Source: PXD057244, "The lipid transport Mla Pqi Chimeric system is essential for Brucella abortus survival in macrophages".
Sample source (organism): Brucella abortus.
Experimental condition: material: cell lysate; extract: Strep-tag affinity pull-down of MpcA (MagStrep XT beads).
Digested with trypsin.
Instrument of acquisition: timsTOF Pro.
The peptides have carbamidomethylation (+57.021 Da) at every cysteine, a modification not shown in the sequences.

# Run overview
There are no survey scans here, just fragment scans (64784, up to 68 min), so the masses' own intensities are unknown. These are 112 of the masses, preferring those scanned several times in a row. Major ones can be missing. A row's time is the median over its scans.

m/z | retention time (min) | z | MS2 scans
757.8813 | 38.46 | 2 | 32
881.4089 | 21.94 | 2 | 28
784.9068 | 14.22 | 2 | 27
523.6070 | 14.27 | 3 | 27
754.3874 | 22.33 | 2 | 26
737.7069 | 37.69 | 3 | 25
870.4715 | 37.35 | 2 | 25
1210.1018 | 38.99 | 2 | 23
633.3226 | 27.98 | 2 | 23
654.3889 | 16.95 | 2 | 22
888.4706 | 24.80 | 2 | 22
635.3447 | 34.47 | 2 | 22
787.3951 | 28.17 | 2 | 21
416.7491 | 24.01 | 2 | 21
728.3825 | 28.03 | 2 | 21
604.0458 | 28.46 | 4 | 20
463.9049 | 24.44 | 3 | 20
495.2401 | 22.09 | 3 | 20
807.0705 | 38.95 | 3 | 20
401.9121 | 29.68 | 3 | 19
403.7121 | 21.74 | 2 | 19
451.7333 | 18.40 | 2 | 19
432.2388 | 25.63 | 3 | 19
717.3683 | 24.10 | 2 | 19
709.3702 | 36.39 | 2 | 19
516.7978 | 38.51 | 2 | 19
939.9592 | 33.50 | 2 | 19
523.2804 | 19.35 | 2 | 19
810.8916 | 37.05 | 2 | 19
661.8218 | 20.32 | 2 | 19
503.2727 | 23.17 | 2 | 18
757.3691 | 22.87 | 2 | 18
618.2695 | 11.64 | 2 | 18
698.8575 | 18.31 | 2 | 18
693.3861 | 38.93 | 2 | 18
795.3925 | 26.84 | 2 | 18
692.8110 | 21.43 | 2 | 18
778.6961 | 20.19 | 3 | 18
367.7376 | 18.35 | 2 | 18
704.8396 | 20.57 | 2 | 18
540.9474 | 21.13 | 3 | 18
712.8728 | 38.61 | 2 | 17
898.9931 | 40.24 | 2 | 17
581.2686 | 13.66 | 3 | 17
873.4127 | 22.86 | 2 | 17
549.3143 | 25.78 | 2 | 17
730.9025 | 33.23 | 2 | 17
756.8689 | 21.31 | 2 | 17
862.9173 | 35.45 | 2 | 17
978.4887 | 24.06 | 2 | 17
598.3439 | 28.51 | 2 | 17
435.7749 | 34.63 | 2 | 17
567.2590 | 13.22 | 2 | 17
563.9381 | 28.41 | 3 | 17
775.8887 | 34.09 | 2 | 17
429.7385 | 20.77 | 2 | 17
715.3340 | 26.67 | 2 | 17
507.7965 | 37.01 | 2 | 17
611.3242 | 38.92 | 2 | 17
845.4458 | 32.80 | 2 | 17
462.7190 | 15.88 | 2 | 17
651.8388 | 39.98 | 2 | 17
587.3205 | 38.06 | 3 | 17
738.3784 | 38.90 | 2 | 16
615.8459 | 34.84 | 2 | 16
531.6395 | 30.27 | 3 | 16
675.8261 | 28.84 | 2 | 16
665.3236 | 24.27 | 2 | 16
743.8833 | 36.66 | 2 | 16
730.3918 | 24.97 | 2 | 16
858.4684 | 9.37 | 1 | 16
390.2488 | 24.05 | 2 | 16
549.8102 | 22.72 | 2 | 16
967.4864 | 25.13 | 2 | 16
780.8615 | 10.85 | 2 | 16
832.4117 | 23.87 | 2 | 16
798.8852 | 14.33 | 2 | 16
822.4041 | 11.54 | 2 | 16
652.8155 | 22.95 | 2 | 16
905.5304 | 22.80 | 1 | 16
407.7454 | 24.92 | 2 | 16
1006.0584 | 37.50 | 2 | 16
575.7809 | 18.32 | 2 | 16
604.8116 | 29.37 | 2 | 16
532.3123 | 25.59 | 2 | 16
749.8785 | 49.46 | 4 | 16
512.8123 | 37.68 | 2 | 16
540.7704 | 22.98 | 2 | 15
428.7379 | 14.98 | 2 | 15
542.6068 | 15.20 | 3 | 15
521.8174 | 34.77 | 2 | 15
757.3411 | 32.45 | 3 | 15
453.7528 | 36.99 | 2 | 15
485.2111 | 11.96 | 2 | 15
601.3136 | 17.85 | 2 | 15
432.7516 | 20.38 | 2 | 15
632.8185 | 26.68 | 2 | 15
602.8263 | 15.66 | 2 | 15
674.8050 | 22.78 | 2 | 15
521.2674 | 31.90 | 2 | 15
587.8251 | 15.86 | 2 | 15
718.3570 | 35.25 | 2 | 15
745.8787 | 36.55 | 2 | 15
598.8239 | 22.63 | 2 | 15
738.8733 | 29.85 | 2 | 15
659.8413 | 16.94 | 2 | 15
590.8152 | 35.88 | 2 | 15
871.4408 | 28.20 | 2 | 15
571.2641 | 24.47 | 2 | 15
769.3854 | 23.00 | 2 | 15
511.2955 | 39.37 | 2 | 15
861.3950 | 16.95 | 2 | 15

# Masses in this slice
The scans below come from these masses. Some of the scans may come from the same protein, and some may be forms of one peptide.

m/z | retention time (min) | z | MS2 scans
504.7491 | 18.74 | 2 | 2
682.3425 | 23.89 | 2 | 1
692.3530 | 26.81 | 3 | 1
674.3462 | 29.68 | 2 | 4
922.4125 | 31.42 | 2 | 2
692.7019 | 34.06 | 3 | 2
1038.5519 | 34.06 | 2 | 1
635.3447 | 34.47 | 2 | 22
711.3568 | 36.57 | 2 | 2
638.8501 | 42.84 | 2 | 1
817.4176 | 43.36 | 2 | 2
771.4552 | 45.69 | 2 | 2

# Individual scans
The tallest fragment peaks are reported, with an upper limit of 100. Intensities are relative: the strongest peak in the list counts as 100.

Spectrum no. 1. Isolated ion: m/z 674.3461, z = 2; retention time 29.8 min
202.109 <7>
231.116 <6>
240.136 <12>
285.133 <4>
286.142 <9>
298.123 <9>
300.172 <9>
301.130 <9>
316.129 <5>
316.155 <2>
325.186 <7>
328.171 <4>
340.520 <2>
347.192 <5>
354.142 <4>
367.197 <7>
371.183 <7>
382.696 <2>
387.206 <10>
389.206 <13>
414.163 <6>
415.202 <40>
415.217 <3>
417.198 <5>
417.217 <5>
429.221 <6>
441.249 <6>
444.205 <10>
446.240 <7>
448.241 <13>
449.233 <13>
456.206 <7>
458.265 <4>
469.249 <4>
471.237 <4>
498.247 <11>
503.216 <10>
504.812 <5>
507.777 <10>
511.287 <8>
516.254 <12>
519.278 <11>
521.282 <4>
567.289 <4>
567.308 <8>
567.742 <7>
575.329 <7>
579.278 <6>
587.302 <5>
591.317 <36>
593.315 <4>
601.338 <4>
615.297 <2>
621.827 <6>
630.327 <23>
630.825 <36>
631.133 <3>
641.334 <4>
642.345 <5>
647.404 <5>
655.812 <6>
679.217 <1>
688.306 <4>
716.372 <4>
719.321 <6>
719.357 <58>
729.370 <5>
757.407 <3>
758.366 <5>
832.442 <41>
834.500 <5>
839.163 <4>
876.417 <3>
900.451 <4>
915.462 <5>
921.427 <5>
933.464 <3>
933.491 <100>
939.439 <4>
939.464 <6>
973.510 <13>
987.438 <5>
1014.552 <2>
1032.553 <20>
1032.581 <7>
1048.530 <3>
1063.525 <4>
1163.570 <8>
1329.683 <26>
Peaks accounted for: int(MV) = 231.116, b3-H2O = 298.123, b3 = 316.129, int(PMV) = 328.171, y3 = 347.192, a4 = 387.206, b4 = 415.202, int(TIEA) = 415.217, y4 = 448.241, b5-H2O = 498.247, y10-H2O++ = 507.777, b5 = 516.254, y5 = 519.278, y12-H2O++ = 621.827, y12++ = 630.825, y7 = 719.357, b7 = 758.366, y8 = 832.442, b9 = 900.451, y9 = 933.491, y10-H2O = 1014.552, y10 = 1032.553
Best hit: SPMVTIEAATAEK - 0.99

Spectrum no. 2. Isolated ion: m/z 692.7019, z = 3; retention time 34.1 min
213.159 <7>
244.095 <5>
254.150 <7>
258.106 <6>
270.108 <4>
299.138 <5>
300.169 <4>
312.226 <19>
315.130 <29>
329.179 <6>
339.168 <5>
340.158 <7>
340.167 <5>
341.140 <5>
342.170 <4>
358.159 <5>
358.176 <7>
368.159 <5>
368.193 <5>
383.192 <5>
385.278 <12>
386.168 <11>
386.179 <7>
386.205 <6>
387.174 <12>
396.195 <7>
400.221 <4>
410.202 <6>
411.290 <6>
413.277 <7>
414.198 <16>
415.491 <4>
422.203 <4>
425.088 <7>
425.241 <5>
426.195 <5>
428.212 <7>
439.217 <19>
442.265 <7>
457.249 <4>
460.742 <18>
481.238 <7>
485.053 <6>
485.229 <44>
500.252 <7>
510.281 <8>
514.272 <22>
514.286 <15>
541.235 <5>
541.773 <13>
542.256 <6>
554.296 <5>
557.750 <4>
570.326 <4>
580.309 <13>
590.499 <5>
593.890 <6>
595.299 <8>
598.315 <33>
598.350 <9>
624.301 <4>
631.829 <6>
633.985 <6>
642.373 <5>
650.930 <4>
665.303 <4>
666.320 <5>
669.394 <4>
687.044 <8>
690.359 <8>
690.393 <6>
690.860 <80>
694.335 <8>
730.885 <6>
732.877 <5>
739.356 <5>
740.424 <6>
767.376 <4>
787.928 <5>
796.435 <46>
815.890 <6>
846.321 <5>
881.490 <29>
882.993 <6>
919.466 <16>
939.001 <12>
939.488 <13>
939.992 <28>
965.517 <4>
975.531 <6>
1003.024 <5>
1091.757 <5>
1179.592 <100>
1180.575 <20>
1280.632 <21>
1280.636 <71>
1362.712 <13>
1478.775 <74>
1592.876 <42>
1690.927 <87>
Peaks accounted for: int(VL) = 213.159, int(GAD) = 244.095, int(VLV) = 312.226, b4 = 315.130, b5-H2O = 368.159, b5 = 386.168, int(LVVT) = 413.277, y4 = 514.272, y8++ = 541.773, a7 = 570.326, b7-H2O = 580.309, b7 = 598.315, y5 = 642.373, int(PYYNK) = 666.320, y11++ = 690.359, y12-H2O++ = 730.885, y13-NH3++ = 787.928, y13++ = 796.435, y15++ = 881.490, y7 = 919.466, y16++ = 939.001, y17-H2O++ = 965.517, y18++ = 1003.024, y9 = 1179.592, y10 = 1280.636, y12 = 1478.775, y14 = 1690.927
Best hit: AGADAVLVVTPYYNKPNQR - 0.99

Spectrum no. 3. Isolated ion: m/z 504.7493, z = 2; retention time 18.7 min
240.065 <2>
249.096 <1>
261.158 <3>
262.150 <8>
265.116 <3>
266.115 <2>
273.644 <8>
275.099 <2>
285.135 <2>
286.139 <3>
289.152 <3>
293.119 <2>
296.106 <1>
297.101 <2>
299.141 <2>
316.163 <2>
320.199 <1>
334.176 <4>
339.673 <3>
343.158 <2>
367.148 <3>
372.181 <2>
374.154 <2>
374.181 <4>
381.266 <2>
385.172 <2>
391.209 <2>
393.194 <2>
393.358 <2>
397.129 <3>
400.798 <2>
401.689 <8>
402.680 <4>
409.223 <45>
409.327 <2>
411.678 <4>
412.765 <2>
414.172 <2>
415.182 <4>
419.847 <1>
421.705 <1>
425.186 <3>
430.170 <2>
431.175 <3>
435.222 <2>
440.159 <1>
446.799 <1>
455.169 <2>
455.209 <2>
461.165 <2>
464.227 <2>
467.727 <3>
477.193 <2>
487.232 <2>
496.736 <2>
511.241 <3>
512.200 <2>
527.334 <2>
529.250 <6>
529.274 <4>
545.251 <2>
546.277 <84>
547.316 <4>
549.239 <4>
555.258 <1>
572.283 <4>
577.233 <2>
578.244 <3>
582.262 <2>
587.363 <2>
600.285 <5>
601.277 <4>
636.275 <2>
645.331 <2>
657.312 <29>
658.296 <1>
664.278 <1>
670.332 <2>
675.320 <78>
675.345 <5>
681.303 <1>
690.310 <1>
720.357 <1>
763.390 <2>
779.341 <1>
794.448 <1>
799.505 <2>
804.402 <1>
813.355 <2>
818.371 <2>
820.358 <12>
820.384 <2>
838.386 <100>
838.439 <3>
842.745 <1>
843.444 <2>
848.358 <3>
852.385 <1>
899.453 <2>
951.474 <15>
Peaks accounted for: y2 = 262.150, y4++ = 273.644, int(HF) = 285.135, b3-H2O = 316.163, b3 = 334.176, b6++ = 374.181, y3-H2O = 391.209, y3 = 409.223, int(YEH) = 430.170, y7-NH3++ = 467.727, y4-NH3 = 529.250, y4 = 546.277, a5 = 572.283, b5-H2O = 582.262, b5 = 600.285, y5-H2O = 657.312, y5-NH3 = 658.296, y5 = 675.320, y6-H2O = 820.384, y6 = 838.386, y7 = 951.474
Best hit: GLYEHFSR - 0.99

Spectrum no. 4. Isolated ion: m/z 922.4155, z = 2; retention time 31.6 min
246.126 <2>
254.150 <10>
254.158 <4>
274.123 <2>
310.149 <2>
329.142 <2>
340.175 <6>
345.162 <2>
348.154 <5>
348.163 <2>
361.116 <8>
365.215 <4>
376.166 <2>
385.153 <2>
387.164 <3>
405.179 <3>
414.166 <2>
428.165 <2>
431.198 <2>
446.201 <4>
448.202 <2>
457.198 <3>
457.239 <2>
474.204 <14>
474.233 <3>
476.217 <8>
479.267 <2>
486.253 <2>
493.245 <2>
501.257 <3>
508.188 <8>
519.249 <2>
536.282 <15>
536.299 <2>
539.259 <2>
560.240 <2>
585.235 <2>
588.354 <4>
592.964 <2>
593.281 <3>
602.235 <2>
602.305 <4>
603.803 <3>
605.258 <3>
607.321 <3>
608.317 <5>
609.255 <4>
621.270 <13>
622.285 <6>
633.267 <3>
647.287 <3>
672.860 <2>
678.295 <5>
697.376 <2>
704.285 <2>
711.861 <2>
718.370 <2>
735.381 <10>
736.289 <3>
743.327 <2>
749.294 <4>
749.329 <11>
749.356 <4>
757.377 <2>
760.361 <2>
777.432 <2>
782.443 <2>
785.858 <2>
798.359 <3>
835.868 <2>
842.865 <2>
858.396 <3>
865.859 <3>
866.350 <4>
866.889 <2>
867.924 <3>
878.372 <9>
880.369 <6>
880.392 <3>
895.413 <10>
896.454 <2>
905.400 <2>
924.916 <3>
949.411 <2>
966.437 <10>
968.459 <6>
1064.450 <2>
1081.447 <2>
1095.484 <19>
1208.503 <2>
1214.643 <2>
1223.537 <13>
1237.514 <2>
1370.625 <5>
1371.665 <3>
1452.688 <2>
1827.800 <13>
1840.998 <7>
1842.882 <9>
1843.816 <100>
Peaks accounted for: a2 = 246.126, b2 = 274.123, b3 = 345.162, int(AEF) = 348.154, int(CAE) = 361.116, y3 = 365.215, int(EFQ) = 405.179, y8++ = 448.202, b4 = 474.204, int(AEFQ) = 476.217, y4 = 479.267, int(CAEF) = 508.188, y5-NH3 = 519.249, y5 = 536.282, a5 = 593.281, y6 = 607.321, b5 = 621.270, y7 = 735.381, b6 = 749.329, y14++ = 785.858, y15++ = 865.859, b7 = 878.372, y8 = 895.413, b8 = 949.411, y9 = 966.437, y10 = 1095.484, y11 = 1223.537, b10 = 1237.514, y12 = 1370.625, prec = 1843.816
Best hit: LCAEFQEACQAGNFAK - 0.99

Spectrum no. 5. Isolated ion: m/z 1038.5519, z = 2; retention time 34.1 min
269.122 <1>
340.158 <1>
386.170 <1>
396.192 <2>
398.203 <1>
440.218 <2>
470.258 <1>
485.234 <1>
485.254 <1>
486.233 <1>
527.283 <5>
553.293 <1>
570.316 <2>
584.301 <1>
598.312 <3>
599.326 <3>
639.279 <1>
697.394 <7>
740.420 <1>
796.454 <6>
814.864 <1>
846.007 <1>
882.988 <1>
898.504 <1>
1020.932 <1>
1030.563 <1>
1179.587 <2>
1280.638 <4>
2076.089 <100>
The same neutral mass as scan 2, in a different charge state and at about the same time. Recurring here: scan 2's b5, b7, y9 and y10.
Peaks accounted for: b5 = 386.170, b6 = 485.234, b7 = 598.312, b8 = 697.394, b9 = 796.454, y9 = 1179.587, y10 = 1280.638, prec = 2076.089
Best hit: AGADAVLVVTPYYNKPNQR - 0.90

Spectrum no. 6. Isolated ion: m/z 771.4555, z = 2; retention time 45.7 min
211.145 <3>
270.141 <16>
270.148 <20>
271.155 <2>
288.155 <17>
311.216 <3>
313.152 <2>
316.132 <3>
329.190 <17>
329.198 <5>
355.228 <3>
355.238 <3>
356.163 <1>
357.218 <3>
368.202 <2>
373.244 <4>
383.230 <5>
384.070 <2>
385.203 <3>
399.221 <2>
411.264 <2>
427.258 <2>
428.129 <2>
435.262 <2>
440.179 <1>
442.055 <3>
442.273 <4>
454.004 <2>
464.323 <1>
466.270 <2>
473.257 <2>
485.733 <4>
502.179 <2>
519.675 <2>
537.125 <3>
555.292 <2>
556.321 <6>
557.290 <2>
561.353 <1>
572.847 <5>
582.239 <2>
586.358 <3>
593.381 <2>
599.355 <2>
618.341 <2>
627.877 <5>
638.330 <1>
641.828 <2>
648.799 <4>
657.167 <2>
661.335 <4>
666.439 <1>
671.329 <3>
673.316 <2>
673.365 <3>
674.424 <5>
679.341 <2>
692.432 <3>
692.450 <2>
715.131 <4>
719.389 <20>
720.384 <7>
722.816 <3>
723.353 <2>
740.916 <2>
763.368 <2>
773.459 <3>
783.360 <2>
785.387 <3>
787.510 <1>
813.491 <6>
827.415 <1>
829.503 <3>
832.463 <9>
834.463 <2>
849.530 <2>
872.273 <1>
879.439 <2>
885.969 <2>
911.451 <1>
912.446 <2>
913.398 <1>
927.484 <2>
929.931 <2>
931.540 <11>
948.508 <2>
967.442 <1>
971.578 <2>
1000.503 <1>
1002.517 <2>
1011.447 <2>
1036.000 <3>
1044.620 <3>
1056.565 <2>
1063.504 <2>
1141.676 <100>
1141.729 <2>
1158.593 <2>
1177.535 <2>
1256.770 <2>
Peaks accounted for: int(IP) = 211.145, b3-H2O = 270.148, b3 = 288.155, y3 = 329.190, b4-H2O = 383.230, y4 = 442.273, y8++ = 466.270, y5 = 556.321, int(PLVIY) = 586.358, y11++ = 627.877, b7-H2O = 692.432, y6 = 719.389, y7 = 832.463, y8 = 931.540, y9 = 1044.620, y10 = 1141.676
Best hit: SISIPLVIYNIPGR - 0.99

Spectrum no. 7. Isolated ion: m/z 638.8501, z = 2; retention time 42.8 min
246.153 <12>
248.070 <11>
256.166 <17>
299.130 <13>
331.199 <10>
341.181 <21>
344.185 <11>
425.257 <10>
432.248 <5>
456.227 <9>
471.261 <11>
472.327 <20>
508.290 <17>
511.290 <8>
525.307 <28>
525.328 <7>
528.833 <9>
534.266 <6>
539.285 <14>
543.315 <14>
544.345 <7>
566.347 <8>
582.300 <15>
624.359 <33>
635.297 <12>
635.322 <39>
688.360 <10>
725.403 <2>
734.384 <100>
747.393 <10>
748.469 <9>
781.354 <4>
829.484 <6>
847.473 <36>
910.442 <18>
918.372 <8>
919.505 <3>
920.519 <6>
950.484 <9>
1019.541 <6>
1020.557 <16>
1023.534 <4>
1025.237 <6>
Peaks accounted for: b4-H2O = 341.181, b6-H2O = 525.307, y4 = 534.266, b6 = 543.315, y5 = 635.322, y6 = 734.384, y7 = 847.473, y9 = 1019.541
Best hit: GSITALVTPFDR - 0.90
Probably mixed in: AIALYCDLIAR (2+), giving b3 = 256.166, y4 = 472.327, y7 = 910.442, y8 = 1023.534

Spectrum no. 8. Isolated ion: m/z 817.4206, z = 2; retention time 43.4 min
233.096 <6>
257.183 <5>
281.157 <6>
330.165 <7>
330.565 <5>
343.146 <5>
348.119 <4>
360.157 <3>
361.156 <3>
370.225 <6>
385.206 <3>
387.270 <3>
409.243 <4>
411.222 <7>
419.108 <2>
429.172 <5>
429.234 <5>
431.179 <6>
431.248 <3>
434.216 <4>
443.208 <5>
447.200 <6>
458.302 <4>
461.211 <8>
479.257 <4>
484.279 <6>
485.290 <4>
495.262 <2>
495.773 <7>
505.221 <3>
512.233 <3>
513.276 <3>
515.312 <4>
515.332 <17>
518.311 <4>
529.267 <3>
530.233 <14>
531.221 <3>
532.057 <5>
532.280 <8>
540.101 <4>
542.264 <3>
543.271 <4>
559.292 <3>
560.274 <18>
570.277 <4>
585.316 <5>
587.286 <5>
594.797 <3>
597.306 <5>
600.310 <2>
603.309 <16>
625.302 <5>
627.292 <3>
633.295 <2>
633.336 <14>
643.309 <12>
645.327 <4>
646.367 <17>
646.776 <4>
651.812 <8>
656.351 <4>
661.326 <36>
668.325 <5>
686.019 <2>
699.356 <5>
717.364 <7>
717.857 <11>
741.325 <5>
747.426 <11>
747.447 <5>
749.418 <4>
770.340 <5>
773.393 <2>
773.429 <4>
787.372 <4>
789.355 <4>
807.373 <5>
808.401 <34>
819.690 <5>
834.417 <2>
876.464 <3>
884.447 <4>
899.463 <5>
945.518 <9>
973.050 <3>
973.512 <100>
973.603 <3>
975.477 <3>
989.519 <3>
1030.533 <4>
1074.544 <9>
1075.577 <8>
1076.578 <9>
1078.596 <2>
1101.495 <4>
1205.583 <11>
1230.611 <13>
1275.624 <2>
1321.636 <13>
Peaks accounted for: int(MT) = 233.096, int(IDM) = 360.157, int(TMGA) = 361.156, y3 = 387.270, b4-H2O = 411.222, b4 = 429.234, y4 = 458.302, y5 = 515.332, y10-NH3++ = 529.267, a5 = 532.280, b5-H2O = 542.264, b5 = 560.274, y11-NH3++ = 594.797, y11++ = 603.309, b6-H2O = 643.309, y6 = 646.367, y12-H2O++ = 651.812, b6 = 661.326, y13++ = 717.364, y7 = 747.426, prec-H2O++ = 808.401, y8 = 876.464, y9 = 973.512, y10 = 1074.544, b10-H2O = 1101.495, y11 = 1205.583
Best hit: SIIDMTPETMGALVR - 0.99

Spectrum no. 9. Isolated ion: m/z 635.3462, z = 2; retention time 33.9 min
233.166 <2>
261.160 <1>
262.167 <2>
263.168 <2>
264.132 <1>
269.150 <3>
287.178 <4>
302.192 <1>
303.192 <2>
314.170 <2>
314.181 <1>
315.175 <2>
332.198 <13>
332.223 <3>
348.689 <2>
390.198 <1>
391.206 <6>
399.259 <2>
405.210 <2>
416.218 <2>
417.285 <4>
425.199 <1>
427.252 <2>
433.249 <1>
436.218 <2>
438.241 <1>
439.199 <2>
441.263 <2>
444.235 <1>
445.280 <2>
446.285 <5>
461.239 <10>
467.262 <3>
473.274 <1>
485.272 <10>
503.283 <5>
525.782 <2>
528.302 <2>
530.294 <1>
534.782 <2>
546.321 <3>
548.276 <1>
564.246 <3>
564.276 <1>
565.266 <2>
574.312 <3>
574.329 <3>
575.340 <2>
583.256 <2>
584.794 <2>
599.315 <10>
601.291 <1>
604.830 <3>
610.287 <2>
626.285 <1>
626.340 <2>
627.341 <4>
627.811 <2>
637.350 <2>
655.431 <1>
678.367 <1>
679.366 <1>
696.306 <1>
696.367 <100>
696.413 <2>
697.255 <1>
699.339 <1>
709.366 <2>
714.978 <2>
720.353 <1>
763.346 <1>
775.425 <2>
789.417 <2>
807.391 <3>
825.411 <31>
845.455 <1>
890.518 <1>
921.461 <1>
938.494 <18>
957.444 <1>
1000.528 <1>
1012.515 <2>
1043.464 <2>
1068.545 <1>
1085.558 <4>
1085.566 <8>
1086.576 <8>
Peaks accounted for: int(LF-CO) = 233.166, int(LF) = 261.160, b3 = 332.198, y7++ = 348.689, a4 = 417.285, b4 = 445.280, y9-NH3++ = 461.239, y5-H2O = 467.262, y5 = 485.272, int(LFLE) = 503.283, b5 = 574.329, y6 = 599.315, prec-H2O++ = 626.340, y7 = 696.367, y8-H2O = 807.391, y8 = 825.411, y9-NH3 = 921.461, y9 = 938.494, y10-NH3 = 1068.545, y10 = 1085.566, y10 M+1 = 1086.576
Best hit: ALFLEPNPSGPK - 0.99

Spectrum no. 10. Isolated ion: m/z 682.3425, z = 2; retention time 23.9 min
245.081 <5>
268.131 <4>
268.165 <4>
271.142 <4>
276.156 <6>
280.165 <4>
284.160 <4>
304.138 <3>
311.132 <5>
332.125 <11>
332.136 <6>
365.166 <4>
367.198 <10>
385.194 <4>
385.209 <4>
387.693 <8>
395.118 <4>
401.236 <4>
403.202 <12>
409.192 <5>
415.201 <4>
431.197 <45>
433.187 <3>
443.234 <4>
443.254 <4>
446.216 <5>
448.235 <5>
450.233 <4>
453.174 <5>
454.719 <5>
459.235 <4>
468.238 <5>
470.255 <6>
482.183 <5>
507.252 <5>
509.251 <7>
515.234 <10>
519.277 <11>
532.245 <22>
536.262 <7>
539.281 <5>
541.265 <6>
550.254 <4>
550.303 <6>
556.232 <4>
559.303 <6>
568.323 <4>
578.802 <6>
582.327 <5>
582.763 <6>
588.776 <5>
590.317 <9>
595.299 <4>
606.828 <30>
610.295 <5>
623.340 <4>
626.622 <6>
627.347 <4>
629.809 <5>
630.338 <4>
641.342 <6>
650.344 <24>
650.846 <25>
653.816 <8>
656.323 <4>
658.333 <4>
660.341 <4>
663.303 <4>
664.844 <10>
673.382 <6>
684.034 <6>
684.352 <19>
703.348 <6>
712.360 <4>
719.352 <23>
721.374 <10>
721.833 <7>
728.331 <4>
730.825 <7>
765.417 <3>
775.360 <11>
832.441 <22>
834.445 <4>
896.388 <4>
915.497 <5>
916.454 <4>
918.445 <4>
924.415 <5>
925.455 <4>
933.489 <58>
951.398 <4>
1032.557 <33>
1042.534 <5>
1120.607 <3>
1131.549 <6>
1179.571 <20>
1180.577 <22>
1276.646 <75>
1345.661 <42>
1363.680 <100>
Relative to scan 1, the neutral mass is about 15.99 Da heavier. Recurring here: scan 1's y4, y5, y7, y8, y9 and y10. Moved by the same mass: that scan's b3 to 332.125, b4 to 431.197, b5 to 532.245, b9 to 916.454.
Peaks accounted for: b3-CH4SO = 268.131, y2 = 276.156, a3 = 304.138, b3 = 332.125, b4-CH4SO = 367.198, int(IEAA) = 385.209, a4 = 403.202, b4 = 431.197, y4 = 448.235, y5 = 519.277, b5 = 532.245, y6 = 590.317, prec-CH4SO++ = 650.344, prec-CH4SO++ M+1 = 650.846, y7 = 719.352, y8 = 832.441, b9 = 916.454, y9 = 933.489, y10 = 1032.557, y12 = 1276.646, prec = 1363.680
Best hit: SPM(+15.99)VTIEAATAEK - 0.99

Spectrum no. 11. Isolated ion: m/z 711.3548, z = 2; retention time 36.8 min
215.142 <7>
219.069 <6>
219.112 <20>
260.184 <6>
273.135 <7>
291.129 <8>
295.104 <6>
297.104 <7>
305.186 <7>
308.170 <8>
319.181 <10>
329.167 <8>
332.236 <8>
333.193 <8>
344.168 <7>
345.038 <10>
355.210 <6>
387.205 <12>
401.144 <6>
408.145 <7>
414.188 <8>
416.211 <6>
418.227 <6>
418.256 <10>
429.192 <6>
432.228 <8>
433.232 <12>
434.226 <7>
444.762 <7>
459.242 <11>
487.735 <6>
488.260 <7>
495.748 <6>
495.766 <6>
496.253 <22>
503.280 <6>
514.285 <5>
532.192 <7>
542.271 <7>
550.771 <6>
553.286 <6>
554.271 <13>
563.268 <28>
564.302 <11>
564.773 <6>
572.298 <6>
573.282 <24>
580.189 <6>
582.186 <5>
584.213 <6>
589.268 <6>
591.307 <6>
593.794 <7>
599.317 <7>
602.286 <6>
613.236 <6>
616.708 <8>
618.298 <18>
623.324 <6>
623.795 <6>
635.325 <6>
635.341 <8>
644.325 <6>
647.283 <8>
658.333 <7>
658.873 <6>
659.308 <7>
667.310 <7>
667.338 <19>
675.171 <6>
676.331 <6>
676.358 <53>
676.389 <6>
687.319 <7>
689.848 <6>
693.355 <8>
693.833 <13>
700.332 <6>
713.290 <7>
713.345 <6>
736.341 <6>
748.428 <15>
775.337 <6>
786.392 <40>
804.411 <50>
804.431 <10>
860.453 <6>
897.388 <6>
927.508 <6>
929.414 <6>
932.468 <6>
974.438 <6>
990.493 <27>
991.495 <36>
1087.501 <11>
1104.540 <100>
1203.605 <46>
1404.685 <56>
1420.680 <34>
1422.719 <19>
Peaks accounted for: b2 = 219.112, y3 = 305.186, y4-H2O = 416.211, int(NWQ) = 429.192, b4 = 432.228, y4 = 434.226, y8++ = 495.748, int(NWQI) = 542.271, y5 = 563.268, y10-NH3++ = 593.794, b5 = 618.298, y6-H2O = 658.333, y11-NH3++ = 667.338, y6 = 676.358, y7-H2O = 786.392, y7 = 804.411, y8 = 990.493, y9-NH3 = 1087.501, y9 = 1104.540, y10 = 1203.605
Best hit: AFVNWQIEEGTK - 0.99

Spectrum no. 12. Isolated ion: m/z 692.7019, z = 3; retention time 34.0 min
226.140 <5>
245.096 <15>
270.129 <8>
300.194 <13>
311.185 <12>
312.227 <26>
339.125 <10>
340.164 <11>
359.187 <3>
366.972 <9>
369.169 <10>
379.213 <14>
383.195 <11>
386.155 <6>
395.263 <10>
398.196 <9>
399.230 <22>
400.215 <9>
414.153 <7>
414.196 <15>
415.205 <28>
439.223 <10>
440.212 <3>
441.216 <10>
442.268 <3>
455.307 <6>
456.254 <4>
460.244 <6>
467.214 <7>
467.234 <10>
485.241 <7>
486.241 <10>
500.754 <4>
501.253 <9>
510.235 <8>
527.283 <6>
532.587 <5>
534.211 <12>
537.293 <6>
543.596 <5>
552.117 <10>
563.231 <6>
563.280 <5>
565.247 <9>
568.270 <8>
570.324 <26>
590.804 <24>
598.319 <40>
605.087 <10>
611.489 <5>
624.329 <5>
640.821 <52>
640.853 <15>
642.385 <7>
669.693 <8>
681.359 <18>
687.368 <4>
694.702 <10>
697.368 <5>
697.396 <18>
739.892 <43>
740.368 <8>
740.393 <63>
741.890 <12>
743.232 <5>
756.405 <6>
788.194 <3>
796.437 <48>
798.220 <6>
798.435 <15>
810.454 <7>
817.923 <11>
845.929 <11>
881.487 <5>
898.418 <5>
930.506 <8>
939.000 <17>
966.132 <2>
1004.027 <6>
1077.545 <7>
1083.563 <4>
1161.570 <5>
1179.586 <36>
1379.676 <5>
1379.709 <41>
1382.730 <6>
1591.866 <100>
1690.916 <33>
The same precursor as scan 2 and at about the same time. Shared peaks include scan 2's b7, y9, y13++, y14, y15++ and y16++.
Peaks accounted for: int(VVT) = 300.194, int(VLV) = 312.227, int(PNQ) = 340.164, y7++ = 460.244, b6 = 485.241, a7 = 570.324, b7 = 598.319, y10++ = 640.821, y11-H2O++ = 681.359, b8 = 697.396, y12++ = 739.892, y12++ M+1 = 740.393, y6 = 756.405, y13++ = 796.437, y15++ = 881.487, y16++ = 939.000, y9 = 1179.586, y11 = 1379.709, y13 = 1591.866, y14 = 1690.916
Best hit: AGADAVLVVTPYYNKPNQR - 0.99

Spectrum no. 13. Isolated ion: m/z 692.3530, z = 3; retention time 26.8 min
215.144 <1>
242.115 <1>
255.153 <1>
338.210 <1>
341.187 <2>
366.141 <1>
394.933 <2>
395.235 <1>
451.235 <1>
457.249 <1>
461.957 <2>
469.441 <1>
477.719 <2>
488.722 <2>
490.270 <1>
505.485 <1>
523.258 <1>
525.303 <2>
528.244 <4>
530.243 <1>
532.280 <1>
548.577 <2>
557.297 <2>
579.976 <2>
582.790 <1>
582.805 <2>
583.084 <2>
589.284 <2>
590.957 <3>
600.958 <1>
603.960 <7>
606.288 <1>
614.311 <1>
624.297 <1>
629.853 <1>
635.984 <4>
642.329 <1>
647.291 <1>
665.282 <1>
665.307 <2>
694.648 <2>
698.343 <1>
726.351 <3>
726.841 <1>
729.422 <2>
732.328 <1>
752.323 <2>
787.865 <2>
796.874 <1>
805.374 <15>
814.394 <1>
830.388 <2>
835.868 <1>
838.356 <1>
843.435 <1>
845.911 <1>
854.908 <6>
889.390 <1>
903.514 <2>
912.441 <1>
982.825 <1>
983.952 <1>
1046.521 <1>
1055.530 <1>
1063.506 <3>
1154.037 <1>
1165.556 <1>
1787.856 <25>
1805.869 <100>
Peaks accounted for: y9-H2O++ = 523.258, y4 = 528.244, y10++ = 582.790, y5-H2O = 647.291, y5 = 665.307, y13++ = 726.351, y6 = 752.323, y15-NH3++ = 796.874, y15++ = 805.374, y16-H2O++ = 845.911, y16++ = 854.908, y9 = 1063.506, y17-H2O = 1787.856, y17 = 1805.869
Best hit: GLVPVGTTGETPTLSHDEHK - 0.90

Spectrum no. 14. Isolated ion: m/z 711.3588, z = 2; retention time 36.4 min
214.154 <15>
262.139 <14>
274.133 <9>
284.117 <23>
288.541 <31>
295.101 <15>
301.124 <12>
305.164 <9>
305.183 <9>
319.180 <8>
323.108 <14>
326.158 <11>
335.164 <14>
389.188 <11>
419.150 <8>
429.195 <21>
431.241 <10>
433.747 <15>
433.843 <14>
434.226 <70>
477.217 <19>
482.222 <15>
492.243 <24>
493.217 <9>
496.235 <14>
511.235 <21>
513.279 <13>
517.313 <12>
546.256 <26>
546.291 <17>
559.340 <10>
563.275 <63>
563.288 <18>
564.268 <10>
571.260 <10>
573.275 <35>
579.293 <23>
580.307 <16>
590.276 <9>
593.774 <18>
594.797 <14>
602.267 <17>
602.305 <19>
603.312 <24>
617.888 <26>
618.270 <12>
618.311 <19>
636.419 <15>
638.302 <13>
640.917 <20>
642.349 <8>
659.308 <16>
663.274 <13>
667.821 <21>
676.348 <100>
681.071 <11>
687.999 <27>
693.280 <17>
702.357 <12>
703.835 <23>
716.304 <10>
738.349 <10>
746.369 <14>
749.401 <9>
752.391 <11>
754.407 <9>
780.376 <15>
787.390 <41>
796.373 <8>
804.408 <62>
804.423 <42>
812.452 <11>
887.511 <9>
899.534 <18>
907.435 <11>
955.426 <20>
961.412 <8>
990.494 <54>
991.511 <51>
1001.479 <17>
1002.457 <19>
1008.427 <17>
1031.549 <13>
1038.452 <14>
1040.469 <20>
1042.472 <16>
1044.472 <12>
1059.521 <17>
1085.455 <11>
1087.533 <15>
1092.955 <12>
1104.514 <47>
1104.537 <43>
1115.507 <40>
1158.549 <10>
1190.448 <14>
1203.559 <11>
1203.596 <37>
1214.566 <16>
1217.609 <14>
The same precursor as scan 11 and at about the same time. Recurring here: that scan's y3, y4, y5, y6, y7, y8, y9 and y10.
Peaks accounted for: y3 = 305.183, y4 = 434.226, y5 = 563.275, y10++ = 602.305, b5 = 618.311, y6 = 676.348, prec-H2O++ = 702.357, b6 = 746.369, y7-NH3 = 787.390, y7 = 804.408, y8 = 990.494, y9 = 1104.537, y10 = 1203.596
Best hit: AFVNWQIEEGTK - 0.99

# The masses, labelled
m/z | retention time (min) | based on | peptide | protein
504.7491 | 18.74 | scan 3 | GLYEHFSR | dapA
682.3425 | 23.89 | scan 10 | SPM(+15.99)VTIEAATAEK | dapA
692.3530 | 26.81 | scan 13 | GLVPVGTTGETPTLSHDEHK | dapA
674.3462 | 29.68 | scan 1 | SPMVTIEAATAEK | dapA
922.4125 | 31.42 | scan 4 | LCAEFQEACQAGNFAK | dapA
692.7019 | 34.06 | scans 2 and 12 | AGADAVLVVTPYYNKPNQR | dapA
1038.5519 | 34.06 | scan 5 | AGADAVLVVTPYYNKPNQR | dapA
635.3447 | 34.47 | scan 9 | ALFLEPNPSGPK | dapA
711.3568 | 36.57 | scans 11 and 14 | AFVNWQIEEGTK | dapA
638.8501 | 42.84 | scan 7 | GSITALVTPFDR | dapA
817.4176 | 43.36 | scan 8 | SIIDMTPETMGALVR | dapA
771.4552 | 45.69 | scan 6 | SISIPLVIYNIPGR | dapA

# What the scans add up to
- Scans 1, 2, 3, 4, 5, 6, 7, 8, 9, 10, 11, 12, 13 and 14: 10 peptides of 4-hydroxy-tetrahydrodipicolinate synthase (dapA, Q57E96). These scans cover residues 4-15, 26-57, 95-121, 125-153, 214-229, 243-254 and 269-281 of its 293 residues.